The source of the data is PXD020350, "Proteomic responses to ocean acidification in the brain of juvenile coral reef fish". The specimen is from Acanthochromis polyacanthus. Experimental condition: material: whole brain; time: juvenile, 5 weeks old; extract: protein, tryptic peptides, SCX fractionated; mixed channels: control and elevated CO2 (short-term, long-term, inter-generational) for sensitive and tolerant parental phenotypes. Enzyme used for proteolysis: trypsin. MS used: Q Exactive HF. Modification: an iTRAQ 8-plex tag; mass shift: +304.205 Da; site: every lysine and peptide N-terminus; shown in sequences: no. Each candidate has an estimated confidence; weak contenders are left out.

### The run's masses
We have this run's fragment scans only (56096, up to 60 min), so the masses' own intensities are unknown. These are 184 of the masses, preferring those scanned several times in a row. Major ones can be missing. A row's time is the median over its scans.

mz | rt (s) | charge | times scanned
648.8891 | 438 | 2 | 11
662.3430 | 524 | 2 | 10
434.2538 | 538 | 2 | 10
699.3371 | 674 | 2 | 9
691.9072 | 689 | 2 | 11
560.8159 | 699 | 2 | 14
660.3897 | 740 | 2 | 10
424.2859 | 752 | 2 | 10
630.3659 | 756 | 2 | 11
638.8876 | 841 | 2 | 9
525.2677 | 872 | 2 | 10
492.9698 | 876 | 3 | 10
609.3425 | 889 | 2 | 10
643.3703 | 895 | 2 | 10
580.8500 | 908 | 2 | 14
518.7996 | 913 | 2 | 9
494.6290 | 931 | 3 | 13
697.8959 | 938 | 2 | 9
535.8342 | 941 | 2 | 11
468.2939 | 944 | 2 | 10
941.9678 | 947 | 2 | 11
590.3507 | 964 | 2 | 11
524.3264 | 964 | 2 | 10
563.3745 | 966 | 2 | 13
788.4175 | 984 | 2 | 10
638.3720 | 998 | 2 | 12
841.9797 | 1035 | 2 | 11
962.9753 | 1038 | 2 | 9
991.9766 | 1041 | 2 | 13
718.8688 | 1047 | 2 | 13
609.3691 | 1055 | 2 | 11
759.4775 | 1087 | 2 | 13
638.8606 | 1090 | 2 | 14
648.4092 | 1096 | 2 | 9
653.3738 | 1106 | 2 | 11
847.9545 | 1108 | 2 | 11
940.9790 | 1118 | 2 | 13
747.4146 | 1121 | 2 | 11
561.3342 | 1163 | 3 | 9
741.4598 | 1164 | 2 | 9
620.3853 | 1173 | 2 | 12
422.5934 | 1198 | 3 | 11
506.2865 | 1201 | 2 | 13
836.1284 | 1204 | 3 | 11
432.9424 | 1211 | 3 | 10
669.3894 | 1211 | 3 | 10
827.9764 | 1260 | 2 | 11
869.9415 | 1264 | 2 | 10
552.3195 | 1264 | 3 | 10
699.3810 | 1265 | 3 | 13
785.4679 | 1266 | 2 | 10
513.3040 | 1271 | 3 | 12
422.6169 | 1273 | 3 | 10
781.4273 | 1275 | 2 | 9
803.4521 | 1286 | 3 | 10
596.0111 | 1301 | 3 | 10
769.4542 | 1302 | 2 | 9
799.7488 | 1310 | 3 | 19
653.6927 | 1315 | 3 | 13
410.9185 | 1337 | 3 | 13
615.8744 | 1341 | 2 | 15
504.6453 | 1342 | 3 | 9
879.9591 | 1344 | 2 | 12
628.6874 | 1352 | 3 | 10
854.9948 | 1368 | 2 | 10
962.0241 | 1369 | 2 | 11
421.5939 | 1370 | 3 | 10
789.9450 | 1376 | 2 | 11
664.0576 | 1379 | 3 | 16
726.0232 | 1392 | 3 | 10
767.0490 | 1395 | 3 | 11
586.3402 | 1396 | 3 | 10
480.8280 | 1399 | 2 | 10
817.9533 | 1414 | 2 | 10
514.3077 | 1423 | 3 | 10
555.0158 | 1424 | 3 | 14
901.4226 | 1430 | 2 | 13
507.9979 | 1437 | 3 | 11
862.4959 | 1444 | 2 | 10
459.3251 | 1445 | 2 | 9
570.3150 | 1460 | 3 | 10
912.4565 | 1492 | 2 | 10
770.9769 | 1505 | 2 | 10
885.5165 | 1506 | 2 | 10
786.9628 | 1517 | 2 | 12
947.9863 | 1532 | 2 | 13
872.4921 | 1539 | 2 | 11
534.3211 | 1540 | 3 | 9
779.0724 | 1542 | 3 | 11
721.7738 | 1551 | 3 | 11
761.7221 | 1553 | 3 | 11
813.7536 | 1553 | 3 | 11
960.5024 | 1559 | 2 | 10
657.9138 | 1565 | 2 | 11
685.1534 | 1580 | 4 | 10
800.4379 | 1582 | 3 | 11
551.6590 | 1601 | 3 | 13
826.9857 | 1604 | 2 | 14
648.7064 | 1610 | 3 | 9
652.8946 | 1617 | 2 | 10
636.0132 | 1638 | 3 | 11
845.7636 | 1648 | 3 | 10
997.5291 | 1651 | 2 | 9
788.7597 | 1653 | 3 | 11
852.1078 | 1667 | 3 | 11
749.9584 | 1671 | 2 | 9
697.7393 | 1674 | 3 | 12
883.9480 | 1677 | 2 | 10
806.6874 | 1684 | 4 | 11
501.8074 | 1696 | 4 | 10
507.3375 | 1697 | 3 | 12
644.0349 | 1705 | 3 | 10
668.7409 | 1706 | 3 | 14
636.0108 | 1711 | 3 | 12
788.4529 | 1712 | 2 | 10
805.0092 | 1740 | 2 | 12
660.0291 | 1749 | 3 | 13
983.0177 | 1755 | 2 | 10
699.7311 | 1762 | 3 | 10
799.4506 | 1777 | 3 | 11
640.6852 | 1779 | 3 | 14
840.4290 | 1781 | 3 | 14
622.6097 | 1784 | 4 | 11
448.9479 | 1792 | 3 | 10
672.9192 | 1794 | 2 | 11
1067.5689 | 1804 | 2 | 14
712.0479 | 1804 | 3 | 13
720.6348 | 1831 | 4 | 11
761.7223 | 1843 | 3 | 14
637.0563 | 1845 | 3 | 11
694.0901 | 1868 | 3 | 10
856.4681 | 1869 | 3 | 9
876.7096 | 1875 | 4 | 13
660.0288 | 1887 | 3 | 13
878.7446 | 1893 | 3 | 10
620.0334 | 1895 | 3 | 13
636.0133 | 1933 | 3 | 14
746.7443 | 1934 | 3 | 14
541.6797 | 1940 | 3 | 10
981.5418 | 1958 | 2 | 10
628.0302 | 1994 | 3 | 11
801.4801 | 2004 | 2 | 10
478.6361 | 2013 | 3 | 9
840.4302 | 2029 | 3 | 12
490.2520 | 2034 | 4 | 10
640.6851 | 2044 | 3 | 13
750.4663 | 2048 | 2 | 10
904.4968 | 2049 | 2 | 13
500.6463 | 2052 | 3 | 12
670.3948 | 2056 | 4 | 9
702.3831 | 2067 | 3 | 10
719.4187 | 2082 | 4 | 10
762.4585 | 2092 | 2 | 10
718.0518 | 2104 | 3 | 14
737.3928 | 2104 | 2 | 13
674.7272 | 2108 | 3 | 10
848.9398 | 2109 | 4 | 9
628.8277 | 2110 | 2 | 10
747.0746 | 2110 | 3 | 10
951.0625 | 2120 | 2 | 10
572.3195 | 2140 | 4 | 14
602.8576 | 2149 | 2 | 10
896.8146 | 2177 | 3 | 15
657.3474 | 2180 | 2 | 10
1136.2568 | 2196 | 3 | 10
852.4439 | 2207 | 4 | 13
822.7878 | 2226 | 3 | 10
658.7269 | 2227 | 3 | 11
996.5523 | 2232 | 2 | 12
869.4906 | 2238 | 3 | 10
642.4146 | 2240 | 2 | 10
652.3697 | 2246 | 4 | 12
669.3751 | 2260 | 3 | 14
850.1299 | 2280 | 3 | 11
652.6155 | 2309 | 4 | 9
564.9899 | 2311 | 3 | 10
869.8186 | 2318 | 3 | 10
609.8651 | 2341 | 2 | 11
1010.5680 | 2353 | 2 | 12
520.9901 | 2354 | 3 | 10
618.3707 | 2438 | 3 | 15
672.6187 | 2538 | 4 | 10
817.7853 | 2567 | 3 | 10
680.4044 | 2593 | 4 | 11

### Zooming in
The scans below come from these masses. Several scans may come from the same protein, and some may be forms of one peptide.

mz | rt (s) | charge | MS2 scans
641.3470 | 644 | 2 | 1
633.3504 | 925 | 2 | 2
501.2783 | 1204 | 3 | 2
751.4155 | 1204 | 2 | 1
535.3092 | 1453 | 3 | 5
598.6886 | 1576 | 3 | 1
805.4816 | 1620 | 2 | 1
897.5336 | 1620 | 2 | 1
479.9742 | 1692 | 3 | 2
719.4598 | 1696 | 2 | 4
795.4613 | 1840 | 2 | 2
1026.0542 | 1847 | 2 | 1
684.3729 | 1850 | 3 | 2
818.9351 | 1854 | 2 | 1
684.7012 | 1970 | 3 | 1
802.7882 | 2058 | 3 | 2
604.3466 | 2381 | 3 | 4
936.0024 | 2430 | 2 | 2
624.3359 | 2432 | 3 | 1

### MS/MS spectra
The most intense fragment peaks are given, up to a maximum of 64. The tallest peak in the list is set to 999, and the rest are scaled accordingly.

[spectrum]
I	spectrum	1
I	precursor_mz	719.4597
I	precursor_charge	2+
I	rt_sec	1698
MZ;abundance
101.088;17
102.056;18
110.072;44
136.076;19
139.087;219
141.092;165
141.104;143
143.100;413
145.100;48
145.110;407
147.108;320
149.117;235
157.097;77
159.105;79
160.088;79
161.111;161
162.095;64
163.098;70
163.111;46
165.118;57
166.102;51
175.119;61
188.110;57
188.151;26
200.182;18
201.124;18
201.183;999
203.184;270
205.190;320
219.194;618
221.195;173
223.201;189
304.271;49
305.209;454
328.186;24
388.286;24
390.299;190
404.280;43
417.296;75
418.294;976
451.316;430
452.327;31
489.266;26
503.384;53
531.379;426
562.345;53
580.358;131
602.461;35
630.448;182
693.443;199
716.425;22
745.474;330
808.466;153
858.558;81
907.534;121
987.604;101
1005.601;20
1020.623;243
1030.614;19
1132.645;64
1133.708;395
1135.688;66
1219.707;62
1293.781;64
Possible sequences:
#1 ILVDIEK 99%
Source protein: Alpha-1,4 glucan phosphorylase (A0A3Q1FTD3)
Ion assignments: 451.32 y1, 580.36 y2, 693.44 y3, 808.47 y4, 907.53 y5, 1020.62 y6, 418.29 b1, 531.38 b2, 630.45 b3, 745.47 b4, 858.56 b5, 987.60 b6, 562.35 y2-H2O, 390.30 a1, 503.38 a2, 328.19 internal LVD, 102.06 E immonium, 305.21 tag ion

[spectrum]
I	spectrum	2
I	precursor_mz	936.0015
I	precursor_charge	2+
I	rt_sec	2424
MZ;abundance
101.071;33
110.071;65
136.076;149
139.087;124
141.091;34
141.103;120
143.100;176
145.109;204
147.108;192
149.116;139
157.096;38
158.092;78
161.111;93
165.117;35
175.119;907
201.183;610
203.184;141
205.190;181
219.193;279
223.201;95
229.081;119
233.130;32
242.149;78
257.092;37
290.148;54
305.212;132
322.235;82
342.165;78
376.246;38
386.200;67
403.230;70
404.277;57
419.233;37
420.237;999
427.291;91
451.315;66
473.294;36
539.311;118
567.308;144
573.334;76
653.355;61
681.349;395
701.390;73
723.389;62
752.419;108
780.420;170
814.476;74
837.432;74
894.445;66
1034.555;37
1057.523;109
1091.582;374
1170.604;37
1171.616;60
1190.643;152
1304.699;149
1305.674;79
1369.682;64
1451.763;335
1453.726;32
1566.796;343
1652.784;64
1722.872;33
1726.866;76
Possible sequences:
#1 DFNVGGYIQAVLDR 99%
Source protein: Alpha-1,4 glucan phosphorylase (A0A3Q1FTD3)
Ion assignments: 175.12 y1, 290.15 y2, 403.23 y3, 573.33 y5, 701.39 y6, 814.48 y7, 1034.56 y9, 1091.58 y10, 1190.64 y11, 1304.70 y12, 1451.76 y13, 420.24 b1, 567.31 b2, 681.35 b3, 780.42 b4, 837.43 b5, 894.45 b6, 1057.52 b7, 1170.60 b8, 1369.68 b10, 158.09 y1-NH3, 386.20 y3-NH3, 539.31 a2, 653.36 a3, 752.42 a4, 157.10 internal VG, 242.15 internal IQ, 101.07 Q immonium, 136.08 Y immonium, 305.21 tag ion

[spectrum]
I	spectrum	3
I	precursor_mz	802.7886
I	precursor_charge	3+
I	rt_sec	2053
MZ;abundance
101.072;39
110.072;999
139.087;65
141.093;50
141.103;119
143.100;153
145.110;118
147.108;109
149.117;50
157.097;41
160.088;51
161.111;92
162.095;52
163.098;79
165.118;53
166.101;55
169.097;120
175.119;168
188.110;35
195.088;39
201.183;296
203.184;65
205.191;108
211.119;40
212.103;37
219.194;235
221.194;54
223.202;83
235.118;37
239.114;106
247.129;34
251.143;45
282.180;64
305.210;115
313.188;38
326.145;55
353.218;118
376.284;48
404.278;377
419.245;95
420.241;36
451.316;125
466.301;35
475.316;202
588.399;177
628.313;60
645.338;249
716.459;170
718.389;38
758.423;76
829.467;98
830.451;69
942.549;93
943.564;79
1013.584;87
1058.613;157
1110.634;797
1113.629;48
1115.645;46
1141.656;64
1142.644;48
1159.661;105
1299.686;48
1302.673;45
Possible sequences:
#1 VAIQLNDTHPALAIPELMR 99%
Source protein: Alpha-1,4 glucan phosphorylase (A0A3Q1FTD3)
Ion assignments: 175.12 y1, 419.25 y3, 645.34 y5, 758.42 y6, 829.47 y7, 942.55 y8, 1013.58 y9, 1110.63 y10, 404.28 b1, 475.32 b2, 588.40 b3, 716.46 b4, 1058.61 b7, 1159.66 b8, 628.31 y5-NH3, 1141.66 b8-H2O, 1142.64 b8-NH3, 376.28 a1, 141.10 internal PA-CO, 169.10 internal PA, 211.12 internal TH-CO, 235.12 internal HP, 239.11 internal TH, 282.18 internal PAL, 313.19 internal AIQ, 353.22 internal PALA, 466.30 internal PALAI, 101.07 Q immonium, 110.07 H immonium, 305.21 tag ion

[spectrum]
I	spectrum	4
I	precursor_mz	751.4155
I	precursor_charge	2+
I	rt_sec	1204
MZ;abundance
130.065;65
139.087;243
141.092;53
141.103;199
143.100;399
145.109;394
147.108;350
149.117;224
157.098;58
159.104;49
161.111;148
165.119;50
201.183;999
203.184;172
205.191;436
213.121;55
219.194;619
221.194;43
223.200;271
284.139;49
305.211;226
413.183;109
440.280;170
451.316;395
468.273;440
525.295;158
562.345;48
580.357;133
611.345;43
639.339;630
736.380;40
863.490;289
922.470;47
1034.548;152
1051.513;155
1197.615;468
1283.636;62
Possible sequences:
#1 YGNPWEK 99%
Source protein: Alpha-1,4 glucan phosphorylase (A0A3Q1FTD3)
Ion assignments: 451.32 y1, 580.36 y2, 863.49 y4, 1034.55 y6, 468.27 b1, 525.30 b2, 639.34 b3, 922.47 b5, 1051.51 b6, 562.35 y2-H2O, 440.28 a1, 611.35 a3, 413.18 internal PWE, 305.21 tag ion

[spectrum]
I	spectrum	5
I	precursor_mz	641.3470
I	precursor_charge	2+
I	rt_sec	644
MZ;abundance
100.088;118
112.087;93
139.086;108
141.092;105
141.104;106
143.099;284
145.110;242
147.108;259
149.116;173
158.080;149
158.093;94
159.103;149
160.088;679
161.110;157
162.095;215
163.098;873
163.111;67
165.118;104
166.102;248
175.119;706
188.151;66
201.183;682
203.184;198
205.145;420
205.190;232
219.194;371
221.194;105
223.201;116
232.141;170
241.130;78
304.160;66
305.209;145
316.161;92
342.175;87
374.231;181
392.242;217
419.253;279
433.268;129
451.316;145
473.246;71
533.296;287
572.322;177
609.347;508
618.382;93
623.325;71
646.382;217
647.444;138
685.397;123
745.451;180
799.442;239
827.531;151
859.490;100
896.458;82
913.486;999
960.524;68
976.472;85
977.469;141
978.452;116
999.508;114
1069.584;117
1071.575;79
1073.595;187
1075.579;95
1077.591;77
Possible sequences:
#1 NNIVNTM[Oxidation]R 99%
Source protein: Alpha-1,4 glucan phosphorylase (A0A3Q1FTD3)
Ion assignments: 175.12 y1, 419.25 b1, 533.30 b2, 646.38 b3, 745.45 b4, 859.49 b5, 960.52 b6, 158.09 y1-NH3, 473.25 y4-CH4SO, 685.40 y6-CH4SO, 799.44 y7-CH4SO, 618.38 a3, 609.35 precursor-CH4SO^2, 112.09 R-NH3 immonium, 305.21 tag ion

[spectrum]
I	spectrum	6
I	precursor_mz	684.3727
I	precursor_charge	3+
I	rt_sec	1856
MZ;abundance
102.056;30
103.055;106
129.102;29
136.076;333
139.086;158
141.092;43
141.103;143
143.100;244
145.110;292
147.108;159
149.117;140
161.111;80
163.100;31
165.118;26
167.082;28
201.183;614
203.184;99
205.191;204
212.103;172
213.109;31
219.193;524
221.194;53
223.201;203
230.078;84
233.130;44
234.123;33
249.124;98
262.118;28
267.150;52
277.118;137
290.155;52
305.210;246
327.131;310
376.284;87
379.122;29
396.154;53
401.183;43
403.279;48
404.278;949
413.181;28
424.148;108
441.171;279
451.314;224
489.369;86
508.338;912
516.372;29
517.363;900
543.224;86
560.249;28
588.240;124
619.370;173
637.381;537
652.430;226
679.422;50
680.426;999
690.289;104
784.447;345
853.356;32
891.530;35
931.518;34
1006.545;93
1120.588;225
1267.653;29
Possible sequences:
#1 VLYPNDNFFEGK 99%
Source protein: Alpha-1,4 glucan phosphorylase (A0A3Q1FTD3)
Ion assignments: 451.31 y1, 508.34 y2, 637.38 y3, 784.45 y4, 931.52 y5, 404.28 b1, 517.36 b2, 680.43 b3, 891.53 b5, 1006.55 b6, 1120.59 b7, 1267.65 b8, 619.37 y3-H2O, 376.28 a1, 489.37 a2, 652.43 a3, 212.10 internal PN, 230.08 internal ND, 234.12 internal NF-CO, 249.12 internal FE-CO, 262.12 internal NF, 277.12 internal FE, 327.13 internal PND, 441.17 internal PNDN, 588.24 internal PNDNF, 102.06 E immonium, 136.08 Y immonium, 305.21 tag ion, 213.11 internal PN iso1

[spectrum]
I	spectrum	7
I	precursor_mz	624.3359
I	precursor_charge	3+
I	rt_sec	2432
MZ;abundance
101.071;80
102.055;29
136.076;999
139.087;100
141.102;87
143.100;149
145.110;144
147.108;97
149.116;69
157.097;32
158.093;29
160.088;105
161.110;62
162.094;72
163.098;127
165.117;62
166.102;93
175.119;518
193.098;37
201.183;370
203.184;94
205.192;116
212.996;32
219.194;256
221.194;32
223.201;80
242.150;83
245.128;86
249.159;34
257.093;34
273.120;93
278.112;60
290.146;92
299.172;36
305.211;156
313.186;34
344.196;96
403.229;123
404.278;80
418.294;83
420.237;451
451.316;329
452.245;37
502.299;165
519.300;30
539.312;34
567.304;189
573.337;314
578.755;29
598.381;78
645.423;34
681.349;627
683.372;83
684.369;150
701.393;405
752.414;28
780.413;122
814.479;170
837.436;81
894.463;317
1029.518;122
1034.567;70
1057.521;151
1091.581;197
The same neutral mass as scan 2, at another charge and at about the same time. The peaks in common include that scan's y1, y2, y3, y5, y6, y7, y9 and y10.
Possible sequences:
#1 DFNVGGYIQAVLDR 99%
Source protein: Alpha-1,4 glucan phosphorylase (A0A3Q1FTD3)
Ion assignments: 175.12 y1, 290.15 y2, 403.23 y3, 502.30 y4, 573.34 y5, 701.39 y6, 814.48 y7, 1034.57 y9, 1091.58 y10, 420.24 b1, 567.30 b2, 681.35 b3, 780.41 b4, 837.44 b5, 894.46 b6, 1057.52 b7, 158.09 y1-NH3, 273.12 y2-NH3, 683.37 y6-H2O, 684.37 y6-NH3, 539.31 a2, 157.10 internal VG, 242.15 internal IQ, 278.11 internal GGY, 299.17 internal QAV, 313.19 internal IQA, 101.07 Q immonium, 136.08 Y immonium, 305.21 tag ion

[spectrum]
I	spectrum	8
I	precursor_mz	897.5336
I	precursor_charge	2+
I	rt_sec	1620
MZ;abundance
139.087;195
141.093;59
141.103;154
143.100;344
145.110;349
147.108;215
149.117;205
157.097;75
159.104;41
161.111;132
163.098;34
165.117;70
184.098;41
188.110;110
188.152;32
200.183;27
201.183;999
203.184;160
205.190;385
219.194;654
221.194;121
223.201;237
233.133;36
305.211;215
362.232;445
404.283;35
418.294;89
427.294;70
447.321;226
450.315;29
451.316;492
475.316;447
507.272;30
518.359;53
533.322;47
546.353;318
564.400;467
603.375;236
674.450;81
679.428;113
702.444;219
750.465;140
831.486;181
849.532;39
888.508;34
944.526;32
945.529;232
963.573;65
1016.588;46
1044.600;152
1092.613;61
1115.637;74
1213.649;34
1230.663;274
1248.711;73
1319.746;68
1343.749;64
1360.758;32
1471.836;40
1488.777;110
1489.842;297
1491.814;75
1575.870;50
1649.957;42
Possible sequences:
#1 GLAGVENVADLK 99%
Source protein: Alpha-1,4 glucan phosphorylase (A0A3Q1FTD3)
Ion assignments: 451.32 y1, 564.40 y2, 679.43 y3, 750.47 y4, 849.53 y5, 963.57 y6, 1092.61 y7, 1248.71 y9, 1319.75 y10, 362.23 b1, 475.32 b2, 546.35 b3, 603.38 b4, 702.44 b5, 831.49 b6, 945.53 b7, 1044.60 b8, 1115.64 b9, 1230.66 b10, 1343.75 b11, 447.32 a2, 518.36 a3, 674.45 a5, 157.10 internal GV, 305.21 tag ion

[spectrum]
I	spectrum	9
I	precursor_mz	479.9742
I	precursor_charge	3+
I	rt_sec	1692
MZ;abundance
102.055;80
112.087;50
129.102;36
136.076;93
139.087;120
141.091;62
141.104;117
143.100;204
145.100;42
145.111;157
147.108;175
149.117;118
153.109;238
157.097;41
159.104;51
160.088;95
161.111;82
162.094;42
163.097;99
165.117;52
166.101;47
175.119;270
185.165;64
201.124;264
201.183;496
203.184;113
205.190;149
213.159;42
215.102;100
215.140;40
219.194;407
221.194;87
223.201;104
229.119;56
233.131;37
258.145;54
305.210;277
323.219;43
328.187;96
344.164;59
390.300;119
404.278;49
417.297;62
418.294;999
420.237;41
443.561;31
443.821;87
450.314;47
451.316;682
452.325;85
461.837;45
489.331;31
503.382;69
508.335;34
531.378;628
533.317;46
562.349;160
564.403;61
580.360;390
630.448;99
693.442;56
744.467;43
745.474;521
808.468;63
Same neutral mass as scan 1, at another charge and at about the same time. The peaks in common include scan 1's b1, b2, b3, b4, y1, y2, y3 and y4.
Possible sequences:
#1 ILVDIEK 99%
Source protein: Alpha-1,4 glucan phosphorylase (A0A3Q1FTD3)
Ion assignments: 451.32 y1, 580.36 y2, 693.44 y3, 808.47 y4, 418.29 b1, 531.38 b2, 630.45 b3, 745.47 b4, 562.35 y2-H2O, 390.30 a1, 503.38 a2, 185.17 internal LV-CO, 201.12 internal DI-CO, 213.16 internal LV, 215.10 internal VD, 229.12 internal DI, 328.19 internal LVD, 102.06 E immonium, 305.21 tag ion

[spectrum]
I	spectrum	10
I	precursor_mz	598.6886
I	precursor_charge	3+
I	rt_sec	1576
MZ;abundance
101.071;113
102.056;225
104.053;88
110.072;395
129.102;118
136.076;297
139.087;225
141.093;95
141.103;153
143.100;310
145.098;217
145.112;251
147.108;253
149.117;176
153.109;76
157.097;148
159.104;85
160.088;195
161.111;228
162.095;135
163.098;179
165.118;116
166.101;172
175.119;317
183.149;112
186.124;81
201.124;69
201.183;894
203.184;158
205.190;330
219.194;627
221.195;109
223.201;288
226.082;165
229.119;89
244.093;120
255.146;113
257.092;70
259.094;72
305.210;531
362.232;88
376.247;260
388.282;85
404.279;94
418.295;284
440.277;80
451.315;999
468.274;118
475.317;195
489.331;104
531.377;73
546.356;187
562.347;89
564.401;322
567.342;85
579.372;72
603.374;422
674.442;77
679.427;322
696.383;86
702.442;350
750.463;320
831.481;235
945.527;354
The same neutral mass as scan 8, in a different charge state. Recurring here: scan 8's b4, b5, b6, b7, y1, y2, y3 and y4.
Possible sequences:
#1 GLAGVENVADLK 99%
Source protein: Alpha-1,4 glucan phosphorylase (A0A3Q1FTD3)
Ion assignments: 451.32 y1, 564.40 y2, 679.43 y3, 750.46 y4, 362.23 b1, 475.32 b2, 546.36 b3, 603.37 b4, 702.44 b5, 831.48 b6, 945.53 b7, 102.06 E immonium, 305.21 tag ion

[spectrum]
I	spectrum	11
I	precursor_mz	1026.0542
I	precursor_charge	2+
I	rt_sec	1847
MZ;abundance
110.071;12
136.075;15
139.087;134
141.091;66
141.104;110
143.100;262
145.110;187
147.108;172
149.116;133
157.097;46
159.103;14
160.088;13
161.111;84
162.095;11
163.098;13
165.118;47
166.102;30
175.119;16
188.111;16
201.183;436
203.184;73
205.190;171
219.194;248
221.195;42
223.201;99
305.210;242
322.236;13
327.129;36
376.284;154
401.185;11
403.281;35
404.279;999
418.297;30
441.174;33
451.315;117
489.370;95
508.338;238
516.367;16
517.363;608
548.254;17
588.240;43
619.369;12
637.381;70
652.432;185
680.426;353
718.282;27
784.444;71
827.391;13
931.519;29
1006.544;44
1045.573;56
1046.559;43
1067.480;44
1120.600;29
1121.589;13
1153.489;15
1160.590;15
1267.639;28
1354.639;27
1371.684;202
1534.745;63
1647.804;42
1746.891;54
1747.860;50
Same neutral mass as scan 6, in a different charge state and at about the same time. The peaks in common include scan 6's b6, b7, b8, y1, y2, y3, y4 and y5.
Possible sequences:
#1 VLYPNDNFFEGK 99%
Source protein: Alpha-1,4 glucan phosphorylase (A0A3Q1FTD3)
Ion assignments: 451.32 y1, 508.34 y2, 637.38 y3, 784.44 y4, 931.52 y5, 1045.57 y6, 1160.59 y7, 1371.68 y9, 1534.75 y10, 1647.80 y11, 404.28 b1, 517.36 b2, 680.43 b3, 1006.54 b6, 1120.60 b7, 1267.64 b8, 619.37 y3-H2O, 1354.64 y9-NH3, 376.28 a1, 489.37 a2, 652.43 a3, 327.13 internal PND, 441.17 internal PNDN, 588.24 internal PNDNF, 136.08 Y immonium, 305.21 tag ion

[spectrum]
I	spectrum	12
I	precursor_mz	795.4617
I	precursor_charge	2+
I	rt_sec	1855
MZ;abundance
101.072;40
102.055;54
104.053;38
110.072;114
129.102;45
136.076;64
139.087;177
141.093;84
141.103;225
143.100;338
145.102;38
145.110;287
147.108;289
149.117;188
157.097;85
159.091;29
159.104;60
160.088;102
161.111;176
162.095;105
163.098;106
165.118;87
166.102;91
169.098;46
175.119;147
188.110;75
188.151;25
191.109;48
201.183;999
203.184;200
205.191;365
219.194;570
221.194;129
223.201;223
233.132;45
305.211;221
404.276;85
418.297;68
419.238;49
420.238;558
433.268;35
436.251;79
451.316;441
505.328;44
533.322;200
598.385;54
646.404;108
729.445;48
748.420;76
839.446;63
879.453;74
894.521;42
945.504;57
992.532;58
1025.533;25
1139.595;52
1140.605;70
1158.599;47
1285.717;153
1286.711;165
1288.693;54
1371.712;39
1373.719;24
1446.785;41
Possible sequences:
#1 DLTNMLFK 99%
Source protein: a variant or close relative of Alpha-1,4 glucan phosphorylase (A0A3Q1FTD3)
Ion assignments: 451.32 y1, 598.39 y2, 420.24 b1, 533.32 b2, 748.42 b4, 879.45 b5, 992.53 b6, 1139.60 b7, 505.33 a2, 104.05 M immonium, 305.21 tag ion, 1140.61 b7 iso1

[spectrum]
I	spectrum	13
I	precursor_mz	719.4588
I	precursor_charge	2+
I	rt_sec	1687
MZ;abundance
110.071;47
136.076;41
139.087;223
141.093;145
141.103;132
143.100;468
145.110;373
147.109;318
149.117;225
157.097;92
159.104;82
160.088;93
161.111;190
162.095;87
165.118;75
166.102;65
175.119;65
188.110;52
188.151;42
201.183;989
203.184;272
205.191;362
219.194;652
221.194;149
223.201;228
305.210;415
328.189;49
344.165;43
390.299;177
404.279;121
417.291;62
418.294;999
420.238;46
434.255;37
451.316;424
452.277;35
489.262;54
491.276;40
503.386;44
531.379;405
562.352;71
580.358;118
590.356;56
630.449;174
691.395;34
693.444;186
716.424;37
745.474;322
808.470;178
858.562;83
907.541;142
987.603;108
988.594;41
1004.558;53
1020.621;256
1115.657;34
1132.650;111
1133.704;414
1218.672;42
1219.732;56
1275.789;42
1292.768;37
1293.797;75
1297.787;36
Same precursor as scan 1 and at about the same time. The peaks in common include scan 1's b5, b6, y1, y2, y3, y4, y5 and y6.
Possible sequences:
#1 ILVDIEK 99%
Source protein: Alpha-1,4 glucan phosphorylase (A0A3Q1FTD3)
Ion assignments: 451.32 y1, 580.36 y2, 693.44 y3, 808.47 y4, 907.54 y5, 1020.62 y6, 418.29 b1, 531.38 b2, 630.45 b3, 745.47 b4, 858.56 b5, 987.60 b6, 562.35 y2-H2O, 390.30 a1, 503.39 a2, 328.19 internal LVD, 305.21 tag ion

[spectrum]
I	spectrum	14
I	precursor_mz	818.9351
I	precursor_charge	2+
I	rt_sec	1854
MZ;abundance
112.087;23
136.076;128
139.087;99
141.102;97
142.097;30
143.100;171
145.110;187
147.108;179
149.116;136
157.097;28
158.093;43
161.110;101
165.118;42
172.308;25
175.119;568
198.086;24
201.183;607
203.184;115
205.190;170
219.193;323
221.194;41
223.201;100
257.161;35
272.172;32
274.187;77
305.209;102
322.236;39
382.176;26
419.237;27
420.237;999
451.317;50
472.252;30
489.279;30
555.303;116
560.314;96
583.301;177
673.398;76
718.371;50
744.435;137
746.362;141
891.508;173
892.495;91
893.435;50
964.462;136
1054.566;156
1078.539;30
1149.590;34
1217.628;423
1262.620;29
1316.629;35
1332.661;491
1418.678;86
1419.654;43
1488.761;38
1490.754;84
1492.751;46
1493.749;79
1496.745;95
Possible sequences:
#1 DYYFALANTVR 99%
Source protein: Alpha-1,4 glucan phosphorylase (A0A3Q1FTD3)
Ion assignments: 175.12 y1, 274.19 y2, 489.28 y4, 560.31 y5, 673.40 y6, 744.44 y7, 891.51 y8, 1054.57 y9, 1217.63 y10, 420.24 b1, 583.30 b2, 746.36 b3, 893.44 b4, 964.46 b5, 1262.62 b8, 158.09 y1-NH3, 257.16 y2-NH3, 472.25 y4-NH3, 555.30 a2, 718.37 a3, 382.18 internal YFA, 112.09 R-NH3 immonium, 136.08 Y immonium, 305.21 tag ion

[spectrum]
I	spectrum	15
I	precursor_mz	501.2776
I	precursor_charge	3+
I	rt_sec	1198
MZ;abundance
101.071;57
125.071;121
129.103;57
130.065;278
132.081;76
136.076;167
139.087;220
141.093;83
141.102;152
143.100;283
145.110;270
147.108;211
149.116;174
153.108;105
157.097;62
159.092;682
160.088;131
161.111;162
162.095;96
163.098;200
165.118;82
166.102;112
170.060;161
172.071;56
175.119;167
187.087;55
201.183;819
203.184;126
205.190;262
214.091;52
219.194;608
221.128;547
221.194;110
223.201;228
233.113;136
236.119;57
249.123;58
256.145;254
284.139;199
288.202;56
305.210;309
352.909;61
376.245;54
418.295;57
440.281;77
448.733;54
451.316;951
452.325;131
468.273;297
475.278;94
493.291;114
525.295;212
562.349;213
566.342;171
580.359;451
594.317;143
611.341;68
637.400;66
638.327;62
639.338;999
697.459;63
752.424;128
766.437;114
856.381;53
The same neutral mass as scan 4, at another charge and at about the same time. Shared peaks include scan 4's b1, b2, b3, y1 and y2.
Possible sequences:
#1 YGNPWEK 99%
Source protein: Alpha-1,4 glucan phosphorylase (A0A3Q1FTD3)
Ion assignments: 451.32 y1, 580.36 y2, 766.44 y3, 468.27 b1, 525.30 b2, 639.34 b3, 562.35 y2-H2O, 440.28 a1, 611.34 a3, 136.08 Y immonium, 159.09 W immonium, 305.21 tag ion

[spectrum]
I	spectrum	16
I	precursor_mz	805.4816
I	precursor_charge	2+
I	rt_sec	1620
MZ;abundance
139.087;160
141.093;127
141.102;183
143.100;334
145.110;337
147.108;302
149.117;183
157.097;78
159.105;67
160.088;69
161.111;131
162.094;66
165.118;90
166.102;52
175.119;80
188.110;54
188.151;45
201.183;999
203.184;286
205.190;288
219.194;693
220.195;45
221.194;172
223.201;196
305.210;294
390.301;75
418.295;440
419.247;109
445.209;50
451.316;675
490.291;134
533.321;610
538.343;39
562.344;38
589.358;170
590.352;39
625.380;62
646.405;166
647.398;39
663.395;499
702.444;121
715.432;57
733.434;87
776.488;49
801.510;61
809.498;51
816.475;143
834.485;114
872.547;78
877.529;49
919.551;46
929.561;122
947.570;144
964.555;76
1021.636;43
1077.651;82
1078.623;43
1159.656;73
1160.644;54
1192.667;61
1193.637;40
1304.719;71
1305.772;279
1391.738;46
Possible sequences:
#1 LDLSTLPDK 99%
Source protein: Alpha-1,4 glucan phosphorylase (A0A3Q1FTD3)
Ion assignments: 451.32 y1, 663.40 y3, 776.49 y4, 877.53 y5, 964.56 y6, 1077.65 y7, 1192.67 y8, 418.30 b1, 533.32 b2, 646.41 b3, 733.43 b4, 834.49 b5, 947.57 b6, 1159.66 b8, 715.43 b4-H2O, 816.48 b5-H2O, 929.56 b6-H2O, 390.30 a1, 305.21 tag ion

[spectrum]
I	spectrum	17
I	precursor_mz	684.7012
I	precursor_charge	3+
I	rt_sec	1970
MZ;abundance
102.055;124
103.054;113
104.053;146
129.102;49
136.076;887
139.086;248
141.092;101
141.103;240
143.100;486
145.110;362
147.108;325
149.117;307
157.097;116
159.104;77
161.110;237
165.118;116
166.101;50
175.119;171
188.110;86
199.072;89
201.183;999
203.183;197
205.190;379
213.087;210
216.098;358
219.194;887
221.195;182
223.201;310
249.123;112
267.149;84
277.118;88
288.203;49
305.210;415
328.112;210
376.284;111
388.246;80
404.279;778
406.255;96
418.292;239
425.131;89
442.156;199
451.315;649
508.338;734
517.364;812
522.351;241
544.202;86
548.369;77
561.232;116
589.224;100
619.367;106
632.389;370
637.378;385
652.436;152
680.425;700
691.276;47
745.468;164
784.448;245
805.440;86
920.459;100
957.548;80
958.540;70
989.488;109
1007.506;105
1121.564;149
Against scan 6, the neutral mass is about 0.99 Da heavier. Recurring here: that scan's b1, b2, b3, y1, y2, y3 and y4. Shifted by that mass: that scan's b7 to 1121.56.
Possible sequences:
#1 VLYPNDN[Deamidated]FFEGK 70%
#2 VLYPN[Deamidated]DNFFEGK 25%
Source protein: Alpha-1,4 glucan phosphorylase (A0A3Q1FTD3)
Ion assignments (first sequence): 451.32 y1, 508.34 y2, 637.38 y3, 784.45 y4, 404.28 b1, 517.36 b2, 680.43 b3, 1121.56 b7, 619.37 y3-H2O, 376.28 a1, 652.44 a3, 442.16 internal PNDN[Deamidated], 589.22 internal PNDN[Deamidated]F, 102.06 E immonium, 136.08 Y immonium, 305.21 tag ion

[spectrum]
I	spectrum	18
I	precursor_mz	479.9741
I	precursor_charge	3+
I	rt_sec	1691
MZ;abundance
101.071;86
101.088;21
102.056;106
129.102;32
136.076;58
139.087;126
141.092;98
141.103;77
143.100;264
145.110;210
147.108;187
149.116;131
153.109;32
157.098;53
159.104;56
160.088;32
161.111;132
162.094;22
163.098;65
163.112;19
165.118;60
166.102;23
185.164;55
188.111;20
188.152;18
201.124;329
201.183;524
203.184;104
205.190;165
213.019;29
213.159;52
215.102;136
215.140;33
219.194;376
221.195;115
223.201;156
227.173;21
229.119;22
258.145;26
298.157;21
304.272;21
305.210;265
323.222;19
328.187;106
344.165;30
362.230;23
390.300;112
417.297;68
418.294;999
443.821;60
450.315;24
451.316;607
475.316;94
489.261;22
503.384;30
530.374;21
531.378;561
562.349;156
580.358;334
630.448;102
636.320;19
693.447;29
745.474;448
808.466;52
Same precursor as scan 9 and at about the same time. Shared peaks include scan 9's b1, b2, b3, b4, y1, y2, y3 and y4.
Possible sequences:
#1 ILVDIEK 99%
Source protein: Alpha-1,4 glucan phosphorylase (A0A3Q1FTD3)
Ion assignments: 451.32 y1, 580.36 y2, 693.45 y3, 808.47 y4, 418.29 b1, 531.38 b2, 630.45 b3, 745.47 b4, 562.35 y2-H2O, 390.30 a1, 503.38 a2, 185.16 internal LV-CO, 201.12 internal DI-CO, 213.16 internal LV, 215.10 internal VD, 229.12 internal DI, 328.19 internal LVD, 102.06 E immonium, 305.21 tag ion

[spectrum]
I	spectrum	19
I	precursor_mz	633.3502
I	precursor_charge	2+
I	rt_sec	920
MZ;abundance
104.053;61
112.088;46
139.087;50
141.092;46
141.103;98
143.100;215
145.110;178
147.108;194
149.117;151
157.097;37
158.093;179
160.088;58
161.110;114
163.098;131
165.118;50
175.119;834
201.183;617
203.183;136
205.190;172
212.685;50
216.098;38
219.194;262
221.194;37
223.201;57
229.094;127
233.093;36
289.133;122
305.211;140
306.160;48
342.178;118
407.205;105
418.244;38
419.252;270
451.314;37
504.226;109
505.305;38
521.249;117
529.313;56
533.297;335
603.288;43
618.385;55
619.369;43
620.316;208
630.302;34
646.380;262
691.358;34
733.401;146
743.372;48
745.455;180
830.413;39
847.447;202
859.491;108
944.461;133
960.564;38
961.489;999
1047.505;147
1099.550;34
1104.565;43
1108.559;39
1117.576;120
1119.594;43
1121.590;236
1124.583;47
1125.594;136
Relative to scan 5, the neutral mass is about 15.99 Da lighter. Recurring here: that scan's b1, b2, b3, b4, b5 and y1.
Possible sequences:
#1 NNIVNTMR 99%
Source protein: Alpha-1,4 glucan phosphorylase (A0A3Q1FTD3)
Ion assignments: 175.12 y1, 306.16 y2, 407.21 y3, 521.25 y4, 620.32 y5, 733.40 y6, 847.45 y7, 419.25 b1, 533.30 b2, 646.38 b3, 745.46 b4, 859.49 b5, 158.09 y1-NH3, 289.13 y2-NH3, 504.23 y4-NH3, 603.29 y5-NH3, 830.41 y7-NH3, 505.31 a2, 618.39 a3, 104.05 M immonium, 112.09 R-NH3 immonium, 305.21 tag ion

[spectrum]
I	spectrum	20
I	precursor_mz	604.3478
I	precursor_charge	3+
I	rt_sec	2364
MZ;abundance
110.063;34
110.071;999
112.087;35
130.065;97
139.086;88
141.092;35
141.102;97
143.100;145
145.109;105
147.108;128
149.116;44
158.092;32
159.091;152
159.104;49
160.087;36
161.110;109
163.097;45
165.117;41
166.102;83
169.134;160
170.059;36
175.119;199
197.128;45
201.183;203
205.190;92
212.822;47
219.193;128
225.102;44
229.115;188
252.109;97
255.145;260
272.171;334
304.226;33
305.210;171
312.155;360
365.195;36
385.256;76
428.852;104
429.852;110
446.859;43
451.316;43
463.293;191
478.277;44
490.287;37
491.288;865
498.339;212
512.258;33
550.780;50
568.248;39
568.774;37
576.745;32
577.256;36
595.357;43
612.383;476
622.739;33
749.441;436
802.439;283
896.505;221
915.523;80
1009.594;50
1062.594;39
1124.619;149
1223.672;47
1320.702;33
Possible sequences:
#1 WPVDLFHNLLPR 99%
Source protein: Alpha-1,4 glucan phosphorylase (A0A3Q1FTD3)
Ion assignments: 175.12 y1, 272.17 y2, 385.26 y3, 498.34 y4, 612.38 y5, 749.44 y6, 896.51 y7, 1009.59 y8, 1124.62 y9, 491.29 b1, 802.44 b4, 915.52 b5, 1062.59 b6, 158.09 y1-NH3, 255.15 y2-NH3, 595.36 y5-NH3, 463.29 a1, 169.13 internal PV-CO, 197.13 internal PV, 252.11 internal HN, 312.16 internal PVD, 365.20 internal HNL, 478.28 internal HNLL, 512.26 internal LFHN, 110.07 H immonium, 112.09 R-NH3 immonium, 159.09 W immonium, 305.21 tag ion

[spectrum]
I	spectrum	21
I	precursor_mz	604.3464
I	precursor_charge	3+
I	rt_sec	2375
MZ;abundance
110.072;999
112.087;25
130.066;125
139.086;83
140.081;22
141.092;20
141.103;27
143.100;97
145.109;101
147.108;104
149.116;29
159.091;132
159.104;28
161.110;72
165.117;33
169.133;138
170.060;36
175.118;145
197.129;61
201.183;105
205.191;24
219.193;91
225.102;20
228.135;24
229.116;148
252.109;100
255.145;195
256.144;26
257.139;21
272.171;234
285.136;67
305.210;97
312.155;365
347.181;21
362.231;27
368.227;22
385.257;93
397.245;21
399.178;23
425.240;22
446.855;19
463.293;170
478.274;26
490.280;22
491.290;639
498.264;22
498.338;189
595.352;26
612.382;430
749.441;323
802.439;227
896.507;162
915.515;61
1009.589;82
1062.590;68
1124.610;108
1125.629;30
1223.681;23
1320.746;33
Same precursor as scan 20 and at about the same time. Shared peaks include scan 20's y2, y3, y4, y5, y6, y7, y8 and y9.
Possible sequences:
#1 WPVDLFHNLLPR 99%
Source protein: Alpha-1,4 glucan phosphorylase (A0A3Q1FTD3)
Ion assignments: 175.12 y1, 272.17 y2, 385.26 y3, 498.34 y4, 612.38 y5, 749.44 y6, 896.51 y7, 1009.59 y8, 1124.61 y9, 1223.68 y10, 1320.75 y11, 491.29 b1, 802.44 b4, 915.52 b5, 1062.59 b6, 255.15 y2-NH3, 368.23 y3-NH3, 595.35 y5-NH3, 463.29 a1, 169.13 internal PV-CO, 197.13 internal PV, 228.14 internal NL, 229.12 internal DL, 252.11 internal HN, 257.14 internal FH-CO, 285.14 internal FH, 312.16 internal PVD, 399.18 internal FHN, 425.24 internal PVDL, 478.27 internal HNLL, 110.07 H immonium, 112.09 R-NH3 immonium, 159.09 W immonium, 305.21 tag ion

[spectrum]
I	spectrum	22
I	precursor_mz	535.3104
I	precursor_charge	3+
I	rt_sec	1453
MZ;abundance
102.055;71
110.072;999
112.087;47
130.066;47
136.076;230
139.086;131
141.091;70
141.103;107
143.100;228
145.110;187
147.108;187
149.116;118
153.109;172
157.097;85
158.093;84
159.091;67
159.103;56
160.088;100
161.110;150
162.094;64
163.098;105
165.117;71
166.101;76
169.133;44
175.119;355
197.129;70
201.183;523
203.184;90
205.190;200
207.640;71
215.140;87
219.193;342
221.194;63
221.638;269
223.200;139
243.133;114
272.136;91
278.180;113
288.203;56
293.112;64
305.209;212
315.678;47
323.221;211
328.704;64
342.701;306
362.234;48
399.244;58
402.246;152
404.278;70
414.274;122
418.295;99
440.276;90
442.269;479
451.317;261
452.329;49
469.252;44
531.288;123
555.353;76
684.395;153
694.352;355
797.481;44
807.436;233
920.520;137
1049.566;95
Possible sequences:
#1 HLEIIYEINR 99%
Source protein: Alpha-1,4 glucan phosphorylase (A0A3Q1FTD3)
Ion assignments: 175.12 y1, 402.25 y3, 531.29 y4, 694.35 y5, 807.44 y6, 920.52 y7, 1049.57 y8, 442.27 b1, 221.64 b1^2, 555.35 b2, 278.18 b2^2, 684.40 b3, 342.70 b3^2, 797.48 b4, 399.24 b4^2, 158.09 y1-NH3, 272.14 y2-NH3, 414.27 a1, 215.14 internal LE-CO, 243.13 internal LE, 293.11 internal YE, 102.06 E immonium, 110.07 H immonium, 112.09 R-NH3 immonium, 136.08 Y immonium

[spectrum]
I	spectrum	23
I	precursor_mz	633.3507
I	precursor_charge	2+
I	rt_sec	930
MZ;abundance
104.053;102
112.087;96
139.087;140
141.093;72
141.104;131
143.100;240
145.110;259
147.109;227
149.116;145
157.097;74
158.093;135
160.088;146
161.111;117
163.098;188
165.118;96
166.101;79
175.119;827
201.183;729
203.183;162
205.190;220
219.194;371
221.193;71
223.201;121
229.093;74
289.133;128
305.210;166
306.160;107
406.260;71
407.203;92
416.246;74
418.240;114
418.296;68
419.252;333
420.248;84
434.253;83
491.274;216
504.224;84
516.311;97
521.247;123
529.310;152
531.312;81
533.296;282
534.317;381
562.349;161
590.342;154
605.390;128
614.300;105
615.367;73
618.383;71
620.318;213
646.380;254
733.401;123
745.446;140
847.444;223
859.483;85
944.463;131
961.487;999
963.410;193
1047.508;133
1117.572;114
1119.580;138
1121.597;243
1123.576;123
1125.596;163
Same precursor as scan 19 and at about the same time. The peaks in common include scan 19's b5, y1, y2, y3, y4, y5, y6 and y7.
Possible sequences:
#1 NNIVNTMR 99%
Source protein: Alpha-1,4 glucan phosphorylase (A0A3Q1FTD3)
Ion assignments: 175.12 y1, 306.16 y2, 407.20 y3, 521.25 y4, 620.32 y5, 733.40 y6, 847.44 y7, 419.25 b1, 533.30 b2, 646.38 b3, 745.45 b4, 859.48 b5, 158.09 y1-NH3, 289.13 y2-NH3, 504.22 y4-NH3, 618.38 a3, 104.05 M immonium, 112.09 R-NH3 immonium, 305.21 tag ion

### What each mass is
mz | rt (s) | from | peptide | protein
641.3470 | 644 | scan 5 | NNIVNTM[Oxidation]R | Alpha-1,4 glucan phosphorylase (A0A3Q1FTD3)
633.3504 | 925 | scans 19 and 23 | NNIVNTMR | Alpha-1,4 glucan phosphorylase (A0A3Q1FTD3)
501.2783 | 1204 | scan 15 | YGNPWEK | Alpha-1,4 glucan phosphorylase (A0A3Q1FTD3)
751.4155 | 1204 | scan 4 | YGNPWEK | Alpha-1,4 glucan phosphorylase (A0A3Q1FTD3)
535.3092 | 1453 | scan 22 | HLEIIYEINR | Alpha-1,4 glucan phosphorylase (A0A3Q1FTD3)
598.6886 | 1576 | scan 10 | GLAGVENVADLK | Alpha-1,4 glucan phosphorylase (A0A3Q1FTD3)
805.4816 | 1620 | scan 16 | LDLSTLPDK | Alpha-1,4 glucan phosphorylase (A0A3Q1FTD3)
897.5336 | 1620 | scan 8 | GLAGVENVADLK | Alpha-1,4 glucan phosphorylase (A0A3Q1FTD3)
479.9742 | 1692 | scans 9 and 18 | ILVDIEK | Alpha-1,4 glucan phosphorylase (A0A3Q1FTD3)
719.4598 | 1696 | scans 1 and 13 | ILVDIEK | Alpha-1,4 glucan phosphorylase (A0A3Q1FTD3)
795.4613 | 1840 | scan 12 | DLTNMLFK | a variant or close relative of Alpha-1,4 glucan phosphorylase (A0A3Q1FTD3)
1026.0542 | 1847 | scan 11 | VLYPNDNFFEGK | Alpha-1,4 glucan phosphorylase (A0A3Q1FTD3)
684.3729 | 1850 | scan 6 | VLYPNDNFFEGK | Alpha-1,4 glucan phosphorylase (A0A3Q1FTD3)
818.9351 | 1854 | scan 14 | DYYFALANTVR | Alpha-1,4 glucan phosphorylase (A0A3Q1FTD3)
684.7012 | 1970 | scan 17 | VLYPNDN[Deamidated]FFEGK (site uncertain) | Alpha-1,4 glucan phosphorylase (A0A3Q1FTD3)
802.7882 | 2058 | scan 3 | VAIQLNDTHPALAIPELMR | Alpha-1,4 glucan phosphorylase (A0A3Q1FTD3)
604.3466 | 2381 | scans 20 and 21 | WPVDLFHNLLPR | Alpha-1,4 glucan phosphorylase (A0A3Q1FTD3)
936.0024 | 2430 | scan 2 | DFNVGGYIQAVLDR | Alpha-1,4 glucan phosphorylase (A0A3Q1FTD3)
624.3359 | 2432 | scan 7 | DFNVGGYIQAVLDR | Alpha-1,4 glucan phosphorylase (A0A3Q1FTD3)

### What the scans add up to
- Scans 1, 2, 3, 4, 5, 6, 7, 8, 9, 10, 11, 12, 13, 14, 15, 16, 17, 18, 19, 20, 21, 22 and 23: 12 peptides of Alpha-1,4 glucan phosphorylase (A0A3Q1FTD3) or of its close relatives.